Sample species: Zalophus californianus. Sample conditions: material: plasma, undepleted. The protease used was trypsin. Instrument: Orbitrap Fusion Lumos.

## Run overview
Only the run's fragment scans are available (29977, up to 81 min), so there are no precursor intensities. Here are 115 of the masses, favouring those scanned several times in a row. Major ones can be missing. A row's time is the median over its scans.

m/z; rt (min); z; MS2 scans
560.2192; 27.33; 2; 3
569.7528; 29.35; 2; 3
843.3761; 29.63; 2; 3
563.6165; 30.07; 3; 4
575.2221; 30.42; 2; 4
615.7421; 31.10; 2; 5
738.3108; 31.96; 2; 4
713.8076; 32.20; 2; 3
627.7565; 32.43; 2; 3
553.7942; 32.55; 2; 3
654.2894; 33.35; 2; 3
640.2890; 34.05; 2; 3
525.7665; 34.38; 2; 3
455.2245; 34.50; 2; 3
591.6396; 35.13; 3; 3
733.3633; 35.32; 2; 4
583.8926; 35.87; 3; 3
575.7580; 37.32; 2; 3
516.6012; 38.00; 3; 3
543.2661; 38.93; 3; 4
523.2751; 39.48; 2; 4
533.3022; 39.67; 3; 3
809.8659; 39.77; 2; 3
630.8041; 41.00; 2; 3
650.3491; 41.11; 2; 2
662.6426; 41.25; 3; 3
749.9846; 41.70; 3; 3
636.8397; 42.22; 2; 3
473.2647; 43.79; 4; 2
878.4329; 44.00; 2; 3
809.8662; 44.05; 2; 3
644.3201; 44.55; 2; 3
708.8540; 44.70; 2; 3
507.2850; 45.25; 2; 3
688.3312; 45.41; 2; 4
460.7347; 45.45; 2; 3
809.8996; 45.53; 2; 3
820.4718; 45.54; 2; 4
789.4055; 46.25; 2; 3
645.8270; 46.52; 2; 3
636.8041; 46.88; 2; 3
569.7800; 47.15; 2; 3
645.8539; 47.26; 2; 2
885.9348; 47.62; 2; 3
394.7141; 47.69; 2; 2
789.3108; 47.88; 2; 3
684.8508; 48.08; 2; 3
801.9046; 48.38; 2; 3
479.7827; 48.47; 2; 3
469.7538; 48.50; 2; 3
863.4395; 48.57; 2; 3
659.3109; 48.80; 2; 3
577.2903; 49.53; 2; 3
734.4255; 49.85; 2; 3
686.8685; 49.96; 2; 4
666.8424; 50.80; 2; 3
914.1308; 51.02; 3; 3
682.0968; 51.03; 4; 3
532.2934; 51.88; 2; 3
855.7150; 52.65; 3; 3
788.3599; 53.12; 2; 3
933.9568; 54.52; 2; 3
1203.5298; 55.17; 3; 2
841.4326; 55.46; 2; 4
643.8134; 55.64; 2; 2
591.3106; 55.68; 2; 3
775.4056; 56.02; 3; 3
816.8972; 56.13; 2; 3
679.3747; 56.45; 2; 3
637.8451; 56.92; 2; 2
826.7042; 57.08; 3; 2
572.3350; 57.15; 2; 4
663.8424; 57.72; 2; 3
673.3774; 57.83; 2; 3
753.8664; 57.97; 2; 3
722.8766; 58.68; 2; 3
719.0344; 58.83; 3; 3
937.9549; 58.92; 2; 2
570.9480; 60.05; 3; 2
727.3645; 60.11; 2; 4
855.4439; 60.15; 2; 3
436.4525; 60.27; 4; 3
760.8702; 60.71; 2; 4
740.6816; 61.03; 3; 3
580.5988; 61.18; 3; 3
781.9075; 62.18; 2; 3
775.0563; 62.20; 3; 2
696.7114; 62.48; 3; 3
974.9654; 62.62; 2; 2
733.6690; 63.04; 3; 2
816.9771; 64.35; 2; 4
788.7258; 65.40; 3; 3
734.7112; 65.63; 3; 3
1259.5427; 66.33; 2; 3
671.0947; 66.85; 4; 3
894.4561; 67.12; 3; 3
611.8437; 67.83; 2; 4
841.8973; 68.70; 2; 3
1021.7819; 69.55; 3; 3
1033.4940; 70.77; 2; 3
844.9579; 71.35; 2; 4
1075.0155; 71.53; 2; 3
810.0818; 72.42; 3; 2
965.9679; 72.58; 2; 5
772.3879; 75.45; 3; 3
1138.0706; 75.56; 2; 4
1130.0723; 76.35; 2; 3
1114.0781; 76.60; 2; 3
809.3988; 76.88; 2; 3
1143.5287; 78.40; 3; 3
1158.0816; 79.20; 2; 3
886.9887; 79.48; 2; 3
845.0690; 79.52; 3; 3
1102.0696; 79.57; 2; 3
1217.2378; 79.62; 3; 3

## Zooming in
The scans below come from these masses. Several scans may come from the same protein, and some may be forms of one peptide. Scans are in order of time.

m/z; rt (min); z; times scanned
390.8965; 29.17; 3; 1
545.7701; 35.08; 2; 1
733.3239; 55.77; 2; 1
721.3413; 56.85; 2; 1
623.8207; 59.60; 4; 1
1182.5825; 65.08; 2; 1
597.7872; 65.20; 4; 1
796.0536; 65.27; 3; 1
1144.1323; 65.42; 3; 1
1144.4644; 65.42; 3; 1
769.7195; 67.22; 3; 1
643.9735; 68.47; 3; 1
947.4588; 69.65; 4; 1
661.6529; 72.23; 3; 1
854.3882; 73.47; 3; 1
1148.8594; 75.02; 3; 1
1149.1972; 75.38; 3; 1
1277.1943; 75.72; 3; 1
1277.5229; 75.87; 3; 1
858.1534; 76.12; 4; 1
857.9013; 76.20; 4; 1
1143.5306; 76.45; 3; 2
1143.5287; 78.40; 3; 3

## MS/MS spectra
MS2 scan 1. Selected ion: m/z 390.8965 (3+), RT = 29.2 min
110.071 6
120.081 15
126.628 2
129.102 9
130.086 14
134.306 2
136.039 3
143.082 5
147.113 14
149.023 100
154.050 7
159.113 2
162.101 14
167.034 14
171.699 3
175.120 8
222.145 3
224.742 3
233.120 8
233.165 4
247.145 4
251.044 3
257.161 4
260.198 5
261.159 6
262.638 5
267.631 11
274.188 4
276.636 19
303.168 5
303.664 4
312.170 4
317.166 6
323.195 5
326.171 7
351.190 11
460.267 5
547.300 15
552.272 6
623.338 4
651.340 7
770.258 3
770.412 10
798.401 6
ID: RGHNSVFLIK
Certainty: high, 99%
From: Hemopexin (HPX, A0A6J2C3G1)
Peak identities:
110.07,H immonium
120.08,F immonium
129.10,y1-H2O
130.09,y1-NH3
147.11,y1
233.12,b4^2
260.20,y2
267.63,b5-H2O^2
276.64,b5^2
317.17,b6-H2O^2
323.20,a3
326.17,b6^2
351.19,b3
552.27,b5
623.34,a6
651.34,b6
770.41,a7
798.40,b7

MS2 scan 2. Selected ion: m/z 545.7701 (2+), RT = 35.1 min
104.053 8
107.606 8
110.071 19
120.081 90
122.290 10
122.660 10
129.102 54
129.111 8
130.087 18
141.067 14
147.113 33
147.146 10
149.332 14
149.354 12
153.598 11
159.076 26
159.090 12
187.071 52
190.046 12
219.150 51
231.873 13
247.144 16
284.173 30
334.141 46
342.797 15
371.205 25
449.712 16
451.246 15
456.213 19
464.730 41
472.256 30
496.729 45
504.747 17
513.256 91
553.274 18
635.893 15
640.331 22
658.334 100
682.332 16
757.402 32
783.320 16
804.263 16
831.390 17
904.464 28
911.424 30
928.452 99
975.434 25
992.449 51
ID: GEFVWTSHK
Certainty: high, 99%
From: Hemopexin (HPX, A0A6J2C3G1)
Peak identities:
110.07,H immonium
120.08,F immonium
129.10,y1-H2O
130.09,y1-NH3
147.11,y1
159.08,a2
159.09,W immonium
187.07,b2
219.15,int(FV-CO)
247.14,int(FV)
284.17,y2
334.14,b3
371.21,y3
472.26,y4
658.33,y5
757.40,y6
904.46,y7

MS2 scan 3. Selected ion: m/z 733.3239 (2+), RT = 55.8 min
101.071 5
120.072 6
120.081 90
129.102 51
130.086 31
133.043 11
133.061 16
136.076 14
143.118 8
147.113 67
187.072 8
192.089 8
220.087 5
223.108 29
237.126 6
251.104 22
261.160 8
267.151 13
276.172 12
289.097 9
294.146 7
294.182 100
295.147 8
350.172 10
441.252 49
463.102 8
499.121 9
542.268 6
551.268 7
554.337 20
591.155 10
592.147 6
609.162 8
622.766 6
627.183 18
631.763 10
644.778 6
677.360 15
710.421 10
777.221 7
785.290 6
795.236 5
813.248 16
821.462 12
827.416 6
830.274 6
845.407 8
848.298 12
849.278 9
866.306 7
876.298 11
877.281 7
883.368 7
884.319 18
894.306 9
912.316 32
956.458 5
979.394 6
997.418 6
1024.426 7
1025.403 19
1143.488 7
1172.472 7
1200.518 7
ID: GEC[+57.0215]QQEGVLFFK + an aluminium ion in place of three protons (+23.958 Da) (site open)
Certainty: fairly high, 90%
From: Hemopexin (HPX, A0A6J2C3G1)
Peak identities:
101.07,Q immonium
120.08,F immonium
129.10,y1-H2O
130.09,y1-NH3
133.04,C(cam) immonium
147.11,y1
187.07,int(EG)
261.16,int(LF)
267.15,int(FF-CO)
276.17,y2-H2O
289.10,int(C[+57.0215]Q)
294.18,y2
295.15,int(FF)
441.25,y3
499.12,b4
554.34,y4
609.16,b5-H2O
627.18,b5
710.42,y6
795.24,b7-H2O
813.25,b7
821.46,y7-H2O
884.32,a8
894.31,b8-H2O
912.32,b8
1025.40,b9
1172.47,b10

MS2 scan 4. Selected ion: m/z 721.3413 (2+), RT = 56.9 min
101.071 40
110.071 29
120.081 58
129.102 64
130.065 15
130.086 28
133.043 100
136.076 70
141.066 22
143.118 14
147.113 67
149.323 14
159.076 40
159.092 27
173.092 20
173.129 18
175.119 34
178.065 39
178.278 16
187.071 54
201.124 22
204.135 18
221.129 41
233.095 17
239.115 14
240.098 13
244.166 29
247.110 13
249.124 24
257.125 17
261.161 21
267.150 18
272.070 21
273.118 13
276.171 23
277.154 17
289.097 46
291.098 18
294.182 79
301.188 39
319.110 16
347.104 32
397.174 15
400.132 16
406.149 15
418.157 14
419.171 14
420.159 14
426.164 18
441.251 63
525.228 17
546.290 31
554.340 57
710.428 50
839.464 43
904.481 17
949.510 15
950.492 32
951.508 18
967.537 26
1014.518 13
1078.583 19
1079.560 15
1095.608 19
Relative to scan 3, this peptide measures about 23.97 Da lighter. Recurring here: scan 3's y1, y2, y3, y4 and y6.
ID: GEC[+57.0215]QQEGVLFFK
Certainty: high, 99%
From: Hemopexin (HPX, A0A6J2C3G1)
Peak identities:
101.07,Q immonium
120.08,F immonium
129.10,y1-H2O
130.09,y1-NH3
133.04,C(cam) immonium
147.11,y1
159.08,a2
187.07,b2
276.17,y2-H2O
277.15,y2-NH3
294.18,y2
319.11,a3
347.10,b3
441.25,y3
554.34,y4
710.43,y6
839.46,y7
949.51,y8-H2O
950.49,y8-NH3
967.54,y8

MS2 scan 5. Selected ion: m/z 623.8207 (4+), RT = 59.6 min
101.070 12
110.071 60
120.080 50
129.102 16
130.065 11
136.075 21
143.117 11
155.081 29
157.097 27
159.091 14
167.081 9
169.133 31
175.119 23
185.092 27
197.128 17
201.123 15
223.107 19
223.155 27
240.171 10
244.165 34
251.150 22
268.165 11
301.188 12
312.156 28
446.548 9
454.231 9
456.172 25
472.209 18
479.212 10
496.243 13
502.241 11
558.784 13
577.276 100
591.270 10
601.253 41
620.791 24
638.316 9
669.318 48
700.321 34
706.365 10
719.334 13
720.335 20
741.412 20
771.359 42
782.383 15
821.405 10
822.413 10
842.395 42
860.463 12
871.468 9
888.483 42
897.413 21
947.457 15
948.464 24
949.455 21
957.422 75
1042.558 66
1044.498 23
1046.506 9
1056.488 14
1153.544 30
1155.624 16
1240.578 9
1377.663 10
ID: KLLQEEFPGIPSPVDAAVEC[+57.0215]HR
Certainty: high, 99%
From: Hemopexin (HPX, A0A6J2C3G1)
Peak identities:
101.07,Q immonium
110.07,H immonium
120.08,F immonium
155.08,int(PG)
157.10,int(PS-CO)
167.08,int(PS-H2O)
169.13,b3-H2O^2
175.12,y1
185.09,int(PS)
197.13,int(PV)
268.17,int(PGI)
312.16,int(PVD)
446.55,y12^3
454.23,int(PVDAA)
472.21,y3
479.21,y8^2
496.24,int(PSPVD)
577.28,y10^2
601.25,y4
620.79,y11^2
669.32,y12^2
700.32,y5
741.41,b6
771.36,y6
842.40,y7
888.48,b7
957.42,y8
1042.56,b9
1056.49,y9
1153.54,y10
1240.58,y11

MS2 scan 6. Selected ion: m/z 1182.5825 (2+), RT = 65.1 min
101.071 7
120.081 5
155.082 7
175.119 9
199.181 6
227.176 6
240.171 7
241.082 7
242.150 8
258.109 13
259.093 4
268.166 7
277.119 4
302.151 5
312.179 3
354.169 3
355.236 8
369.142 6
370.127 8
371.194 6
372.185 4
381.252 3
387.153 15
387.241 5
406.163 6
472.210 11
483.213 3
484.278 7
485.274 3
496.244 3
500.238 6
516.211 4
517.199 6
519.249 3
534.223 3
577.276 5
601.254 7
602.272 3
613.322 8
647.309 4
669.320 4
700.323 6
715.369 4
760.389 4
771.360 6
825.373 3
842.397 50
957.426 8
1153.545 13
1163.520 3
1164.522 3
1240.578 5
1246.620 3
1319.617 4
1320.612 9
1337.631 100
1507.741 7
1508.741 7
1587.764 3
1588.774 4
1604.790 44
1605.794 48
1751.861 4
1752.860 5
Relative to scan 5, the neutral mass is about 128.10 Da lighter. Recurring here: that scan's y5, y6, y7, y8, y10, y10^2, y11 and y12^2. Shifted by that mass: that scan's b6 to 613.32 (b5 here), b7 to 760.39 (b6 here).
ID: LLQEEFPGIPSPVDAAVEC[+57.0215]HR
Certainty: high, 99%
From: Hemopexin (HPX, A0A6J2C3G1)
Peak identities:
101.07,Q immonium
120.08,F immonium
155.08,int(PG)
175.12,y1
199.18,a2
227.18,b2
241.08,int(EE-H2O)
242.15,int(LQ)
258.11,int(QE)
259.09,int(EE)
268.17,int(PGI)
277.12,int(EF)
302.15,int(FPG)
312.18,y2
355.24,b3
369.14,int(QEE-H2O)
371.19,int(LQE)
387.15,int(QEE)
406.16,int(EEF)
472.21,y3
484.28,b4
496.24,int(PSPVD)
500.24,int(LQEE)
534.22,int(QEEF)
577.28,y10^2
601.25,y4
613.32,b5
669.32,y12^2
700.32,y5
760.39,b6
771.36,y6
825.37,y7-NH3
842.40,y7
957.43,y8
1153.55,y10
1240.58,y11
1319.62,y12-H2O
1320.61,y12-NH3
1337.63,y12
1507.74,y14
1508.74,y14 M+1
1587.76,y15-NH3
1588.77,y15-NH3 M+1
1604.79,y15
1605.79,y15 M+1
1751.86,y16
1752.86,y16 M+1

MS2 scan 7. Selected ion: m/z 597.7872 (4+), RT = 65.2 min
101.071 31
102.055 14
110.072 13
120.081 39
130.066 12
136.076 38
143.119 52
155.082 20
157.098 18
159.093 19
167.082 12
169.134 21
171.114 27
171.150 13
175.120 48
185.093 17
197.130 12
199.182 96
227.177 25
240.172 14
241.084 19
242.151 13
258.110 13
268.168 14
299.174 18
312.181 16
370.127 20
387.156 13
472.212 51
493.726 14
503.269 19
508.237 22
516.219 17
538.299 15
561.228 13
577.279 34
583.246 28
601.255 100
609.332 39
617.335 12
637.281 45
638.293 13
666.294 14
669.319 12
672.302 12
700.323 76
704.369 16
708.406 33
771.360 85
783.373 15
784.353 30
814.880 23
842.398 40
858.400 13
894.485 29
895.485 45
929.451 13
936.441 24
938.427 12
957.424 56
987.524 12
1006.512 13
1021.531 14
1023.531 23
Against scan 6, this peptide measures about 23.97 Da heavier. Shared peaks include scan 6's y3, y4, y5, y6, y7, y8, y10^2 and y12^2. Shifted by that mass: scan 6's b4 to 508.24, b5 to 637.28, b6 to 784.35.
ID: LLQEEFPGIPSPVDAAVEC[+57.0215]HR with an aluminium ion in place of three protons (+23.958 Da) (unlocalised)
Certainty: fairly high, 90%
From: Hemopexin (HPX, A0A6J2C3G1)
Peak identities:
101.07,Q immonium
102.06,E immonium
110.07,H immonium
120.08,F immonium
143.12,int(GI-CO)
155.08,int(PG)
157.10,int(PS-CO)
167.08,int(PS-H2O)
169.13,int(PV-CO)
171.11,int(GI)
175.12,y1
185.09,int(PS)
197.13,int(PV)
199.18,a2
227.18,b2
242.15,int(LQ)
258.11,int(DAA)
268.17,int(PGI)
312.18,y2
472.21,y3
508.24,b4
577.28,y10^2
583.25,y4-H2O
601.26,y4
637.28,b5
669.32,y12^2
700.32,y5
771.36,y6
784.35,b6
842.40,y7
938.43,b8
957.42,y8

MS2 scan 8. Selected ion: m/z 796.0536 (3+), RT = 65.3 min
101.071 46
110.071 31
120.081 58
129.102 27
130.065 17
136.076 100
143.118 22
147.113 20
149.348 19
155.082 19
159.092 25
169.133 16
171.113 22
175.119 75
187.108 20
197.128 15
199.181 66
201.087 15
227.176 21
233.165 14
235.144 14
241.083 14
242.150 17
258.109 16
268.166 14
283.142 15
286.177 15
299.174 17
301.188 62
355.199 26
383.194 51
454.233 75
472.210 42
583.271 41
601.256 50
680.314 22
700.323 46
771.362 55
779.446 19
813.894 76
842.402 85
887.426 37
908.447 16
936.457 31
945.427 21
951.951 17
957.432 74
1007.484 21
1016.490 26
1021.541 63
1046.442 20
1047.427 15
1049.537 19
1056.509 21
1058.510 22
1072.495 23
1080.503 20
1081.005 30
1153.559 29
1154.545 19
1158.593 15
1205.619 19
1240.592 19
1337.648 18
ID: not identified

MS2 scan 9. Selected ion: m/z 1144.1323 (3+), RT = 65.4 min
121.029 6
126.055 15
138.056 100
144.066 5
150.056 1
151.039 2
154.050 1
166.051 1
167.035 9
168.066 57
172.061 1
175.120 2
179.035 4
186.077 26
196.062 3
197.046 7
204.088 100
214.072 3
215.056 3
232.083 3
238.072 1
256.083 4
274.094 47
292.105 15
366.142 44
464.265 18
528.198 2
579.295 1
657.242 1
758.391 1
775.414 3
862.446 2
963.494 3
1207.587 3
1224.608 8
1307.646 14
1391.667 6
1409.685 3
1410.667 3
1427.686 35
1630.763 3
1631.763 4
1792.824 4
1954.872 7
ID: N[+2204.7724]FTSPVDAAFR isolated at M+1
Certainty: fairly high, 90%
From: Hemopexin (HPX, A0A6J2C3G1)
Peak identities:
138.06,HexNAc fragment
144.07,HexNAc fragment
168.07,HexNAc-2H2O
175.12,y1
186.08,HexNAc-H2O
204.09,HexNAc
274.09,NeuAc-H2O
292.11,NeuAc
366.14,HexHexNAc
464.27,y4
528.20,Hex2HexNAc
579.30,y5
657.24,HexHexNAcNeuAc
758.39,y7-NH3
775.41,y7
862.45,y8
963.49,y9
1224.61,Y0
1427.69,Y1
1630.76,Y2
1631.76,Y2 M+1
1792.82,Y3
1954.87,Y4

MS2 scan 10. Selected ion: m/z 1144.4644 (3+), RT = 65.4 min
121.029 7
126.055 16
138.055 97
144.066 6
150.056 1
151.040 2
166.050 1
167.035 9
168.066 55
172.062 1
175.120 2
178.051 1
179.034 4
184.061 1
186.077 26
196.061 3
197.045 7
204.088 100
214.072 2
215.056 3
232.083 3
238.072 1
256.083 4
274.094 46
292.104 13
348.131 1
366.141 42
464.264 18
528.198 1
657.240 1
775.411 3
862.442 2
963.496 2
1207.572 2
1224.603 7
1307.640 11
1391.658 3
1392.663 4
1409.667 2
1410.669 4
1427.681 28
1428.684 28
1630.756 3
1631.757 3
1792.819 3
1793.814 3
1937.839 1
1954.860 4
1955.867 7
ID: N[+2204.7724]FTSPVDAAFR isolated at M+2
Certainty: fairly high, 90%
From: Hemopexin (HPX, A0A6J2C3G1)
Peak identities:
138.06,HexNAc fragment
144.07,HexNAc fragment
168.07,HexNAc-2H2O
175.12,y1
186.08,HexNAc-H2O
204.09,HexNAc
274.09,NeuAc-H2O
292.10,NeuAc
366.14,HexHexNAc
464.26,y4
528.20,Hex2HexNAc
657.24,HexHexNAcNeuAc
775.41,y7
862.44,y8
963.50,y9
1224.60,Y0
1427.68,Y1
1428.68,Y1 M+1
1630.76,Y2
1631.76,Y2 M+1
1792.82,Y3
1793.81,Y3 M+1
1954.86,Y4
1955.87,Y4 M+1

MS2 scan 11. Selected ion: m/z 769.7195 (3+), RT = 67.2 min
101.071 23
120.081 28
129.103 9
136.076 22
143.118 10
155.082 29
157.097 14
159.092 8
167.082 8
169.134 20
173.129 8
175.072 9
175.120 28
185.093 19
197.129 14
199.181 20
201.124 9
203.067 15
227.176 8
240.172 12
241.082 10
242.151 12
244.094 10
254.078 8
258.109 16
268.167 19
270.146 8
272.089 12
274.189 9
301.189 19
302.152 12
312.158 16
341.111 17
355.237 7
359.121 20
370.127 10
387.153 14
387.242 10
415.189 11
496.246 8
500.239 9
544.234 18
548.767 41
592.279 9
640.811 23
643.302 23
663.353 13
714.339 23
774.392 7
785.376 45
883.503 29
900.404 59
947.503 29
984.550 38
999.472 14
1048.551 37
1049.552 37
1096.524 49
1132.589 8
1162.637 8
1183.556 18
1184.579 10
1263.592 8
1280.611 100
Compared with scan 6, the neutral mass is about 57.01 Da lighter. Shared peaks include that scan's b2, b3 and y1. Shifted by that mass: that scan's y3 to 415.19, y4 to 544.23, y5 to 643.30, y6 to 714.34, y7 to 785.38.
ID: LLQEEFPGIPSPVDAAVECHR
Certainty: high, 99%
From: Hemopexin (HPX, A0A6J2C3G1)
Peak identities:
101.07,Q immonium
120.08,F immonium
155.08,int(PG)
157.10,int(PS-CO)
167.08,int(PS-H2O)
169.13,int(PV-CO)
175.12,y1
185.09,int(PS)
197.13,int(PV)
199.18,a2
227.18,b2
242.15,int(LQ)
258.11,int(QE)
268.17,int(PGI)
302.15,int(FPG)
312.16,int(PVD)
355.24,b3
387.15,int(QEE)
415.19,y3
496.25,int(PSPVD)
500.24,y9^2
544.23,y4
548.77,y10^2
592.28,y11^2
640.81,y12^2
643.30,y5
714.34,y6
774.39,y15^2
785.38,y7
900.40,y8
999.47,y9
1096.52,y10
1183.56,y11
1263.59,y12-NH3
1280.61,y12

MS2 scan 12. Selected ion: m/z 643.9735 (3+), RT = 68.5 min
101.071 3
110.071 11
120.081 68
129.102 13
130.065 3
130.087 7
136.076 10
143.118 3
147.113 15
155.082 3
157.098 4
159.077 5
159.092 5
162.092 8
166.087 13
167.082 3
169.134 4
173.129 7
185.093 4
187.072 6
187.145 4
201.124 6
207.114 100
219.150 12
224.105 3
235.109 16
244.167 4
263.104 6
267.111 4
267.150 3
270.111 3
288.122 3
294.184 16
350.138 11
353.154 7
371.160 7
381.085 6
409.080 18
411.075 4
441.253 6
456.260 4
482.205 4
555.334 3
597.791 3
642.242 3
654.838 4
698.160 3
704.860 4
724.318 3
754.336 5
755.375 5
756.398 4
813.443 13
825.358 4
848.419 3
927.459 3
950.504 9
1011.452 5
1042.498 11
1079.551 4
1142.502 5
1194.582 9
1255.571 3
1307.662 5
ID: SFDATTLDEHGAMLFFK
Certainty: high, 99%
From: Hemopexin (HPX, A0A6J2C3G1)
Peak identities:
110.07,H immonium
120.08,F immonium
129.10,y1-H2O
130.09,y1-NH3
147.11,y1
159.08,int(DA-CO)
187.07,int(DA)
207.11,a2
235.11,b2
263.10,int(FD)
267.11,int(EH)
270.11,int(DAT-H2O)
288.12,int(DAT)
294.18,y2
350.14,b3
441.25,y3
597.79,y10^2
704.86,y12^2
755.38,y13^2
813.44,y7
848.42,y15^2
950.50,y8
1079.55,y9
1194.58,y10
1307.66,y11

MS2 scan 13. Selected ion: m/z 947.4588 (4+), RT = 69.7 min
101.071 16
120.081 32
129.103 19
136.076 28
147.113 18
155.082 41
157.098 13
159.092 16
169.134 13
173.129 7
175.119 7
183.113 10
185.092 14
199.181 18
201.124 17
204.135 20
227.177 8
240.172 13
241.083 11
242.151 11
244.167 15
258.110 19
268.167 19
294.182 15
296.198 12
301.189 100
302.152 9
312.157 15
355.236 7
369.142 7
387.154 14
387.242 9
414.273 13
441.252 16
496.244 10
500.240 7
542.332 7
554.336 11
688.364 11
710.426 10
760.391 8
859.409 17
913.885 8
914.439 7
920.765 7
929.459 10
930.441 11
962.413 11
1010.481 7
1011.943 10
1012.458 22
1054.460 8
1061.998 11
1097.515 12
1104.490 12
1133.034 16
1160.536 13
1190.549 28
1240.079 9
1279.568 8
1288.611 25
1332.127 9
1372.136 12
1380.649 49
Compared with scan 6, the neutral mass is about 1422.66 Da heavier. The peaks in common include that scan's b2, b3 and b6. Shifted by that mass, divided by the ion's charge: that scan's y10^2 to 1288.61 (y22^2 here), y12^2 to 1380.65 (y24^2 here).
ID: LLQEEFPGIPSPVDAAVEC[+57.0215]HRGEC[+57.0215]QQEGVLFFK
Certainty: high, 99%
From: Hemopexin (HPX, A0A6J2C3G1)
Peak identities:
101.07,Q immonium
120.08,F immonium
129.10,y1-H2O
147.11,y1
199.18,a2
227.18,b2
242.15,int(AAV)
258.11,int(DAA)
268.17,int(PGI)
294.18,y2
302.15,int(FPG)
312.16,int(PVD)
355.24,b3
369.14,int(QEE-H2O)
387.15,int(QEE)
441.25,y3
496.24,int(PSPVD)
500.24,int(LQEE)
554.34,y4
710.43,y6
760.39,b6
859.41,y22^3
920.77,y24^3
1012.46,y16^2
1062.00,y17^2
1097.52,y18^2
1133.03,y19^2
1190.55,y20^2
1240.08,y21^2
1288.61,y22^2
1332.13,y23^2
1372.14,y24-NH3^2
1380.65,y24^2

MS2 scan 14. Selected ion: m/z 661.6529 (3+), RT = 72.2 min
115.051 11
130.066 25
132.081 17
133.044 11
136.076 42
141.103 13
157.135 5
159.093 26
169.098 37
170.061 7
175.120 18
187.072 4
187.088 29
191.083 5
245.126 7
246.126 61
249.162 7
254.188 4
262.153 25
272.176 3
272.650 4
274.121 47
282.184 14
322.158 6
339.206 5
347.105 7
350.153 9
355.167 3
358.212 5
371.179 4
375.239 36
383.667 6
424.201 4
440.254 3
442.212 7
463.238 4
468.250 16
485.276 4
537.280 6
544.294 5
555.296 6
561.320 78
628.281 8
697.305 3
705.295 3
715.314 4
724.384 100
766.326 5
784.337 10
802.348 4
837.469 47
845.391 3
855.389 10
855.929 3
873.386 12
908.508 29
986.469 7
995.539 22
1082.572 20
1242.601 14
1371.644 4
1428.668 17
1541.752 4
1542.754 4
ID: SWPAIGEC[+57.0215]SSALYWLSR
Certainty: high, 99%
From: Hemopexin (HPX, A0A6J2C3G1)
Peak identities:
133.04,C(cam) immonium
136.08,Y immonium
141.10,int(PA-CO)
159.09,W immonium
169.10,int(PA)
175.12,y1
187.07,int(GE)
245.13,y2-NH3
246.13,a2
262.15,y2
272.65,y4-NH3^2
274.12,b2
282.18,int(PAI)
322.16,int(YW-CO)
339.21,int(PAIG)
347.11,int(GEC[+57.0215])
350.15,int(YW)
358.21,y3-NH3
371.18,b3
375.24,y3
424.20,b4-H2O
442.21,b4
463.24,int(LYW)
468.25,int(PAIGE)
544.29,y4-NH3
555.30,b5
561.32,y4
628.28,int(PAIGEC[+57.0215])
724.38,y5
837.47,y6
908.51,y7
995.54,y8
1082.57,y9
1242.60,y10
1371.64,y11
1428.67,y12
1541.75,y13
1542.75,y13 M+1

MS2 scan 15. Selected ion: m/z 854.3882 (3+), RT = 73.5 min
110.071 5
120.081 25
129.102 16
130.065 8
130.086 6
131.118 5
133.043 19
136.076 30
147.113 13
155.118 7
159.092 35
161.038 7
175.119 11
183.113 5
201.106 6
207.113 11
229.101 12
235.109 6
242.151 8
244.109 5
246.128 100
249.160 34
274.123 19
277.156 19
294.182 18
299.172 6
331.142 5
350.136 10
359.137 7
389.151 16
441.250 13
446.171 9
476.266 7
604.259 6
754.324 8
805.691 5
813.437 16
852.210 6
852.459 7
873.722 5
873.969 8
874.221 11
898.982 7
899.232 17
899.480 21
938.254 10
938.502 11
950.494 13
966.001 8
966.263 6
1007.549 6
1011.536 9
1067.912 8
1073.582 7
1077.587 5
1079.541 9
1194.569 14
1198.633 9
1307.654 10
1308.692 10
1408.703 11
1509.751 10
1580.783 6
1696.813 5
Against scan 12, the neutral mass is about 631.24 Da heavier. The peaks in common include scan 12's y1, y2, y3, y7, y8, y9, y10 and y11.
ID: C[+57.0215]LDGWSFDATTLDEHGAMLFFK
Certainty: high, 99%
From: Hemopexin (HPX, A0A6J2C3G1)
Peak identities:
110.07,H immonium
120.08,F immonium
129.10,y1-H2O
130.09,y1-NH3
133.04,a1
147.11,y1
159.09,W immonium
207.11,int(SF-CO)
235.11,int(SF)
244.11,int(GW)
246.13,a2
274.12,b2
277.16,y2-NH3
294.18,y2
331.14,int(GWS)
350.14,int(SFD)
359.14,int(DGW)
389.15,b3
441.25,y3
446.17,b4
813.44,y7
950.49,y8
1079.54,y9
1194.57,y10
1307.65,y11
1408.70,y12
1509.75,y13
1580.78,y14

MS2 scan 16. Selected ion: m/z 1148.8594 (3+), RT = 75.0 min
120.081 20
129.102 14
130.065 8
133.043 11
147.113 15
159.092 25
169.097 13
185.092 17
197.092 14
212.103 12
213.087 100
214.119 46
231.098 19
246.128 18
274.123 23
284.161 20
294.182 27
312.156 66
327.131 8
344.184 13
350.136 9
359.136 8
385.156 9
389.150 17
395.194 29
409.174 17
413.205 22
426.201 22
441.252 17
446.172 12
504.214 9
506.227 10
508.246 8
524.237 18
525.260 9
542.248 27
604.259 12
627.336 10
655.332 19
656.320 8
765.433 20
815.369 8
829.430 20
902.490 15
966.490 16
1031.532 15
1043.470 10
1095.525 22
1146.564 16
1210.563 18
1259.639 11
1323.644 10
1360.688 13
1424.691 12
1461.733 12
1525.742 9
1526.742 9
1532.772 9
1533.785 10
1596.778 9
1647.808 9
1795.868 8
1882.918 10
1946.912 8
Against scan 15, this peptide measures about 883.41 Da heavier. The peaks in common include scan 15's y1, y2 and y3.
ID: VNPDVTELC[+57.0215]LDGWSFDATTLDEHGAM[+15.9949]LFFK
Certainty: fairly high, 90%
From: Hemopexin (HPX, A0A6J2C3G1)
Peak identities:
120.08,F immonium
129.10,y1-H2O
133.04,C(cam) immonium
147.11,y1
159.09,W immonium
197.09,b2-NH3
214.12,b2
294.18,y2
312.16,int(PDV)
327.13,int(NPD)
344.18,int(TEL)
350.14,int(SFD)
359.14,int(DGW)
389.15,int(C[+57.0215]LD)
409.17,b4-NH3
413.21,int(PDVT)
426.20,b4
441.25,y3
446.17,int(C[+57.0215]LDG)
504.21,int(TELC[+57.0215])
508.25,b5-NH3
542.25,int(PDVTE)
655.33,int(PDVTEL)
765.43,y7-CH4SO
829.43,y7
902.49,y8-CH4SO
966.49,y8
1031.53,y9-CH4SO
1095.53,y9
1146.56,y10-CH4SO
1210.56,y10
1259.64,y11-CH4SO
1323.64,y11
1360.69,y12-CH4SO
1424.69,y12
1461.73,y13-CH4SO
1525.74,y13
1526.74,y13 M+1
1532.77,y14-CH4SO
1533.79,y14-CH4SO M+1
1596.78,y14
1647.81,y15-CH4SO

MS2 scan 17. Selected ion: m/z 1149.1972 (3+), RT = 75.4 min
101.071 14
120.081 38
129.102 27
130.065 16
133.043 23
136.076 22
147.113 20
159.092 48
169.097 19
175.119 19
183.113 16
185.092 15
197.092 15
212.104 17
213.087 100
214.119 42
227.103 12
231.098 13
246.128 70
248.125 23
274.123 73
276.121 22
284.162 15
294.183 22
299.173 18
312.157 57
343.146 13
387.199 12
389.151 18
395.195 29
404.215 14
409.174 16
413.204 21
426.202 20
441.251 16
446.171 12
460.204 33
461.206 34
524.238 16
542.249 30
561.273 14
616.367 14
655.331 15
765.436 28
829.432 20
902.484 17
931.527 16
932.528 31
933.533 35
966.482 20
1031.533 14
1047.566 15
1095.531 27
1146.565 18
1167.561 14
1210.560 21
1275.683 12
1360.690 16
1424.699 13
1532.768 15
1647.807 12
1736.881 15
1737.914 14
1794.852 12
ID: VNPDVTELC[+57.0215]LDGWSFDATTLDEHGAM[+15.9949]LFFK isolated at M+1
Certainty: fairly high, 90%
From: Hemopexin (HPX, A0A6J2C3G1)
Peak identities:
120.08,F immonium
129.10,y1-H2O
133.04,C(cam) immonium
147.11,y1
159.09,W immonium
197.09,b2-NH3
214.12,b2
294.18,y2
312.16,int(PDV)
389.15,int(C[+57.0215]LD)
409.17,b4-NH3
413.20,int(PDVT)
426.20,b4
441.25,y3
446.17,int(C[+57.0215]LDG)
542.25,int(PDVTE)
655.33,int(PDVTEL)
765.44,y7-CH4SO
829.43,y7
966.48,y8
1031.53,y9-CH4SO
1095.53,y9
1146.57,y10-CH4SO
1210.56,y10
1360.69,y12-CH4SO
1424.70,y12
1647.81,y15-CH4SO

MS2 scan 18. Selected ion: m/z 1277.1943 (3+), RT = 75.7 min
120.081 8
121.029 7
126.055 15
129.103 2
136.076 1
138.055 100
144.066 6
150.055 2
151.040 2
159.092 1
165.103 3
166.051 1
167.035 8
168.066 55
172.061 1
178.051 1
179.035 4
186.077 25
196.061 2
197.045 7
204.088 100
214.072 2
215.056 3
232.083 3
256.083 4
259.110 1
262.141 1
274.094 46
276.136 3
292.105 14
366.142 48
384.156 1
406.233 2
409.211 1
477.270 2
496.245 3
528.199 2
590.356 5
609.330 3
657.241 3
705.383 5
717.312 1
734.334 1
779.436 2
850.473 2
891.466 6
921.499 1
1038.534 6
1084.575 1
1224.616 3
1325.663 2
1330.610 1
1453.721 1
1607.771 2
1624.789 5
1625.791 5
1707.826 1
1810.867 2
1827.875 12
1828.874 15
ID: GN[+2204.7724]QTWFWDLATGTK
Certainty: fairly high, 90%
From: Hemopexin (HPX, A0A6J2C3G1)
Peak identities:
120.08,F immonium
129.10,y1-H2O
138.06,HexNAc fragment
144.07,HexNAc fragment
159.09,W immonium
168.07,HexNAc-2H2O
186.08,HexNAc-H2O
204.09,HexNAc
274.09,NeuAc-H2O
292.11,NeuAc
366.14,HexHexNAc
384.16,b4-NH3
406.23,y4
477.27,y5
528.20,Hex2HexNAc
590.36,y6
657.24,HexHexNAcNeuAc
705.38,y7
717.31,b6-NH3
734.33,b6
891.47,y8
1038.53,y9
1224.62,y10
1325.66,y11
1453.72,y12
1624.79,Y0
1625.79,Y0 M+1
1827.88,Y1
1828.87,Y1 M+1

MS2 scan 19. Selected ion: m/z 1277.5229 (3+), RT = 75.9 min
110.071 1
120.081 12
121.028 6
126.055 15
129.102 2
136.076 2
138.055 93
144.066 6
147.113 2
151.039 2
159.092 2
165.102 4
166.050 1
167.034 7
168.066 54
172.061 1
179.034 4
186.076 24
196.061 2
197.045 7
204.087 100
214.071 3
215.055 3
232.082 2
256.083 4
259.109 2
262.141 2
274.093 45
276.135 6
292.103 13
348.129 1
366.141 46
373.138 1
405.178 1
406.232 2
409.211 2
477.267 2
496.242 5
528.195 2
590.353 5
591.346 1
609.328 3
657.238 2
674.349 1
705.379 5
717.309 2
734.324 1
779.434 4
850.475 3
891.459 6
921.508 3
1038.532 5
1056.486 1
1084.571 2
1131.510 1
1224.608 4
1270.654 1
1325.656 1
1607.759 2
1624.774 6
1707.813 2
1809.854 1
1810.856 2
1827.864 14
ID: GN[+2204.7724]QTWFWDLATGTK isolated at M+1
Certainty: fairly high, 90%
From: Hemopexin (HPX, A0A6J2C3G1)
Peak identities:
120.08,F immonium
129.10,y1-H2O
138.06,HexNAc fragment
144.07,HexNAc fragment
147.11,y1
159.09,W immonium
168.07,HexNAc-2H2O
186.08,HexNAc-H2O
204.09,HexNAc
274.09,NeuAc-H2O
292.10,NeuAc
366.14,HexHexNAc
406.23,y4
477.27,y5
528.20,Hex2HexNAc
590.35,y6
657.24,HexHexNAcNeuAc
705.38,y7
717.31,b6-NH3
734.32,b6
891.46,y8
1038.53,y9
1224.61,y10
1325.66,y11
1624.77,Y0
1827.86,Y1

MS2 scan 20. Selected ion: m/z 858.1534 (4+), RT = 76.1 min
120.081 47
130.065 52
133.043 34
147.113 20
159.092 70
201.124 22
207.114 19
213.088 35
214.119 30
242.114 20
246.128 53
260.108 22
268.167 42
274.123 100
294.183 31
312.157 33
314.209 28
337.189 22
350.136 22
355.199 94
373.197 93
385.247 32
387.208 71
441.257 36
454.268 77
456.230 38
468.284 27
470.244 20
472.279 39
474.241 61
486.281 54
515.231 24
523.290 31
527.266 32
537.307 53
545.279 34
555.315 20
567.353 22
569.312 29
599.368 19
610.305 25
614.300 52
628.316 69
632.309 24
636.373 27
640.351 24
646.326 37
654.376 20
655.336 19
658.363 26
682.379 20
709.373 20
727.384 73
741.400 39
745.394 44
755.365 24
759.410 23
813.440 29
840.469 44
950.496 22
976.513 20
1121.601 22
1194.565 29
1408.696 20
ID: VNPDVTELC[+57.0215]LDGWSFDATTLDEHGAMLFFK isolated at M+1
Certainty: fairly high, 90%
From: Hemopexin (HPX, A0A6J2C3G1)
Peak identities:
120.08,F immonium
133.04,C(cam) immonium
147.11,y1
159.09,W immonium
214.12,b2
294.18,y2
441.26,y3
470.24,y12^3
537.31,y4-NH3
755.37,b7
813.44,y7
950.50,y8
1194.57,y10
1408.70,y12

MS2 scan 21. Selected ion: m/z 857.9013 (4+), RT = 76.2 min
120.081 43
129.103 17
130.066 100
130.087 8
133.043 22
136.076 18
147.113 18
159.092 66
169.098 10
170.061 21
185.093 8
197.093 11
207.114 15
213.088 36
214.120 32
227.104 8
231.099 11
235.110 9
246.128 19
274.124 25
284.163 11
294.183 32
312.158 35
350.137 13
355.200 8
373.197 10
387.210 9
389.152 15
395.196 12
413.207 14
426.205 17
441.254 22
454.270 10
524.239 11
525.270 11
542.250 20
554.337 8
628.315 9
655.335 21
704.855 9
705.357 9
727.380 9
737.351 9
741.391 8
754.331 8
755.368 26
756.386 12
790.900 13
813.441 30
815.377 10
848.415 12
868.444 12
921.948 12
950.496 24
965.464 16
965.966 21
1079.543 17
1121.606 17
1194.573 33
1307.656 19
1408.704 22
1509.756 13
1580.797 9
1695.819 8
Relative to scan 16, the neutral mass is about 15.98 Da lighter. The peaks in common include scan 16's b2, b4, y1, y2 and y3. Moved by the same mass: scan 16's y7 to 813.44, y8 to 950.50, y9 to 1079.54, y10 to 1194.57, y11 to 1307.66.
ID: VNPDVTELC[+57.0215]LDGWSFDATTLDEHGAMLFFK
Certainty: high, 99%
From: Hemopexin (HPX, A0A6J2C3G1)
Peak identities:
120.08,F immonium
129.10,y1-H2O
130.09,y1-NH3
133.04,C(cam) immonium
147.11,y1
159.09,W immonium
185.09,int(PD-CO)
197.09,b2-NH3
207.11,int(SF-CO)
213.09,int(PD)
214.12,b2
231.10,int(TE)
235.11,int(SF)
246.13,int(LC[+57.0215]-CO)
274.12,int(LC[+57.0215])
294.18,y2
312.16,int(PDV)
350.14,int(SFD)
387.21,int(LC[+57.0215]L)
389.15,int(C[+57.0215]LD)
413.21,int(PDVT)
426.21,b4
441.25,y3
525.27,b5
542.25,int(PDVTE)
554.34,y4
655.34,int(PDVTEL)
704.86,y12^2
705.36,y12^2 M+1
737.35,b7-H2O
755.37,b7
790.90,y14^2
813.44,y7
848.42,y15^2
868.44,b8
921.95,y16^2
950.50,y8
965.46,y17^2
965.97,y17^2 M+1
1079.54,y9
1194.57,y10
1307.66,y11
1408.70,y12
1509.76,y13
1580.80,y14
1695.82,y15

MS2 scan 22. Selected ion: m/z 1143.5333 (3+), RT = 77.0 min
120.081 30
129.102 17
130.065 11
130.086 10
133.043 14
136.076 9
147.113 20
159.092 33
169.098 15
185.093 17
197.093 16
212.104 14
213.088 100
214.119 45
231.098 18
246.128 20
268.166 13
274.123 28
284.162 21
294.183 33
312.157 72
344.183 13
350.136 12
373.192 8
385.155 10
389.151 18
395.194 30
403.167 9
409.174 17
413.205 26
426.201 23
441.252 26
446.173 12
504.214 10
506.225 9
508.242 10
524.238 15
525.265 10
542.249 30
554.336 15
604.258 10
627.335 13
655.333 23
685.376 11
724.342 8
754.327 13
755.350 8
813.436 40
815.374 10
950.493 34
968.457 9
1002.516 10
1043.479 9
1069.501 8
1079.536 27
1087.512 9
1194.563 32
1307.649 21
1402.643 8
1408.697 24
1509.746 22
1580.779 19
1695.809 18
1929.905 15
Same neutral mass as scan 21, in a different charge state. The peaks in common include scan 21's y8, y9, y10, y11, y12, y13, y14 and y15.
ID: VNPDVTELC[+57.0215]LDGWSFDATTLDEHGAMLFFK
Certainty: high, 99%
From: Hemopexin (HPX, A0A6J2C3G1)
Peak identities:
120.08,F immonium
129.10,y1-H2O
130.09,y1-NH3
133.04,C(cam) immonium
147.11,y1
159.09,W immonium
185.09,int(PD-CO)
197.09,b2-NH3
212.10,int(NP)
213.09,int(PD)
214.12,b2
231.10,int(TE)
246.13,int(LC[+57.0215]-CO)
274.12,int(LC[+57.0215])
294.18,y2
312.16,int(PDV)
344.18,int(TEL)
350.14,int(SFD)
373.19,int(GAML)
385.16,int(ELC[+57.0215]-H2O)
389.15,int(C[+57.0215]LD)
403.17,int(ELC[+57.0215])
409.17,b4-NH3
413.21,int(PDVT)
426.20,b4
441.25,y3
446.17,int(C[+57.0215]LDG)
504.21,int(TELC[+57.0215])
508.24,b5-NH3
525.27,b5
542.25,int(PDVTE)
554.34,y4
655.33,int(PDVTEL)
685.38,y5
813.44,y7
950.49,y8
1079.54,y9
1194.56,y10
1307.65,y11
1408.70,y12
1509.75,y13
1580.78,y14
1695.81,y15
1929.91,y17

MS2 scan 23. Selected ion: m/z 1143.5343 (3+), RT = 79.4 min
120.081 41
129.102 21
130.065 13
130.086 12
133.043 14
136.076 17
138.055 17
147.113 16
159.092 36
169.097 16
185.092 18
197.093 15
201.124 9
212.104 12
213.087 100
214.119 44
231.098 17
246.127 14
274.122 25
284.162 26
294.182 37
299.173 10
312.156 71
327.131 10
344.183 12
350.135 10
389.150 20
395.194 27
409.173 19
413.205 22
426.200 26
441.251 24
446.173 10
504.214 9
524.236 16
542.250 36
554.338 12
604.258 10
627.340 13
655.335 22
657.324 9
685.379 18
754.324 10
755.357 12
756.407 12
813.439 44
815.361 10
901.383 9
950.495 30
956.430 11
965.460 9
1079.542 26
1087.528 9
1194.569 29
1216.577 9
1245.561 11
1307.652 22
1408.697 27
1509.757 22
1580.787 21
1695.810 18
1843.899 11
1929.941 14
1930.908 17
Same precursor as scan 22, but 2 min later. Recurring here: scan 22's y9, y10, y11, y12, y13, y14, y15 and y17.
ID: VNPDVTELC[+57.0215]LDGWSFDATTLDEHGAMLFFK
Certainty: high, 99%
From: Hemopexin (HPX, A0A6J2C3G1)
Peak identities:
120.08,F immonium
129.10,y1-H2O
130.09,y1-NH3
133.04,C(cam) immonium
147.11,y1
159.09,W immonium
185.09,int(PD-CO)
197.09,b2-NH3
201.12,int(VT)
212.10,int(NP)
213.09,int(PD)
214.12,b2
231.10,int(TE)
246.13,int(LC[+57.0215]-CO)
274.12,int(LC[+57.0215])
294.18,y2
312.16,int(PDV)
327.13,int(NPD)
344.18,int(TEL)
350.14,int(SFD)
389.15,int(C[+57.0215]LD)
409.17,b4-NH3
413.21,int(PDVT)
426.20,b4
441.25,y3
446.17,int(C[+57.0215]LDG)
504.21,int(TELC[+57.0215])
542.25,int(PDVTE)
554.34,y4
655.34,int(PDVTEL)
685.38,y5
755.36,b7
756.41,y6
813.44,y7
950.50,y8
965.46,y17^2
1079.54,y9
1194.57,y10
1307.65,y11
1408.70,y12
1509.76,y13
1580.79,y14
1695.81,y15
1929.94,y17

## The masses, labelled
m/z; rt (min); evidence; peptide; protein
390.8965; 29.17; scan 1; RGHNSVFLIK; HPX
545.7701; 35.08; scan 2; GEFVWTSHK; HPX
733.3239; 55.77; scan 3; GEC[+57.0215]QQEGVLFFK and an aluminium ion in place of three protons (+23.958 Da), position not fixed by the fragments; HPX
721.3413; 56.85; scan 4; GEC[+57.0215]QQEGVLFFK; HPX
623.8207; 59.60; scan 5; KLLQEEFPGIPSPVDAAVEC[+57.0215]HR; HPX
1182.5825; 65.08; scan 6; LLQEEFPGIPSPVDAAVEC[+57.0215]HR; HPX
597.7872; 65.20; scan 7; LLQEEFPGIPSPVDAAVEC[+57.0215]HR + an aluminium ion in place of three protons (+23.958 Da) (site open); HPX
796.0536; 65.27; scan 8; unlabelled; -
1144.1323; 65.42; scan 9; N[+2204.7724]FTSPVDAAFR isolated at M+1; HPX
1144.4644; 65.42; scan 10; N[+2204.7724]FTSPVDAAFR isolated at M+2; HPX
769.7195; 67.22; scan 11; LLQEEFPGIPSPVDAAVECHR; HPX
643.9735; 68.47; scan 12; SFDATTLDEHGAMLFFK; HPX
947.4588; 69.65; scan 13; LLQEEFPGIPSPVDAAVEC[+57.0215]HRGEC[+57.0215]QQEGVLFFK; HPX
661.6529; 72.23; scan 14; SWPAIGEC[+57.0215]SSALYWLSR; HPX
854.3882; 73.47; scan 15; C[+57.0215]LDGWSFDATTLDEHGAMLFFK; HPX
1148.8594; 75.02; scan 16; VNPDVTELC[+57.0215]LDGWSFDATTLDEHGAM[+15.9949]LFFK; HPX
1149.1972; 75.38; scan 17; VNPDVTELC[+57.0215]LDGWSFDATTLDEHGAM[+15.9949]LFFK isolated at M+1; HPX
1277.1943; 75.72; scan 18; GN[+2204.7724]QTWFWDLATGTK; HPX
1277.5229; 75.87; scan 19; GN[+2204.7724]QTWFWDLATGTK isolated at M+1; HPX
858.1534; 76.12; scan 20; VNPDVTELC[+57.0215]LDGWSFDATTLDEHGAMLFFK isolated at M+1; HPX
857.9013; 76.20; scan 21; VNPDVTELC[+57.0215]LDGWSFDATTLDEHGAMLFFK; HPX
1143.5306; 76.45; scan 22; VNPDVTELC[+57.0215]LDGWSFDATTLDEHGAMLFFK; HPX
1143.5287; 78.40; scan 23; VNPDVTELC[+57.0215]LDGWSFDATTLDEHGAMLFFK; HPX

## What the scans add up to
- Scans 1, 2, 3, 4, 5, 6, 7, 9, 10, 11, 12, 13, 14, 15, 16, 17, 18, 19, 20, 21, 22 and 23: 12 peptides of Hemopexin (HPX, A0A6J2C3G1). These scans cover residues 44-82, 94-114, 131-178 and 182-198 of its 463 residues.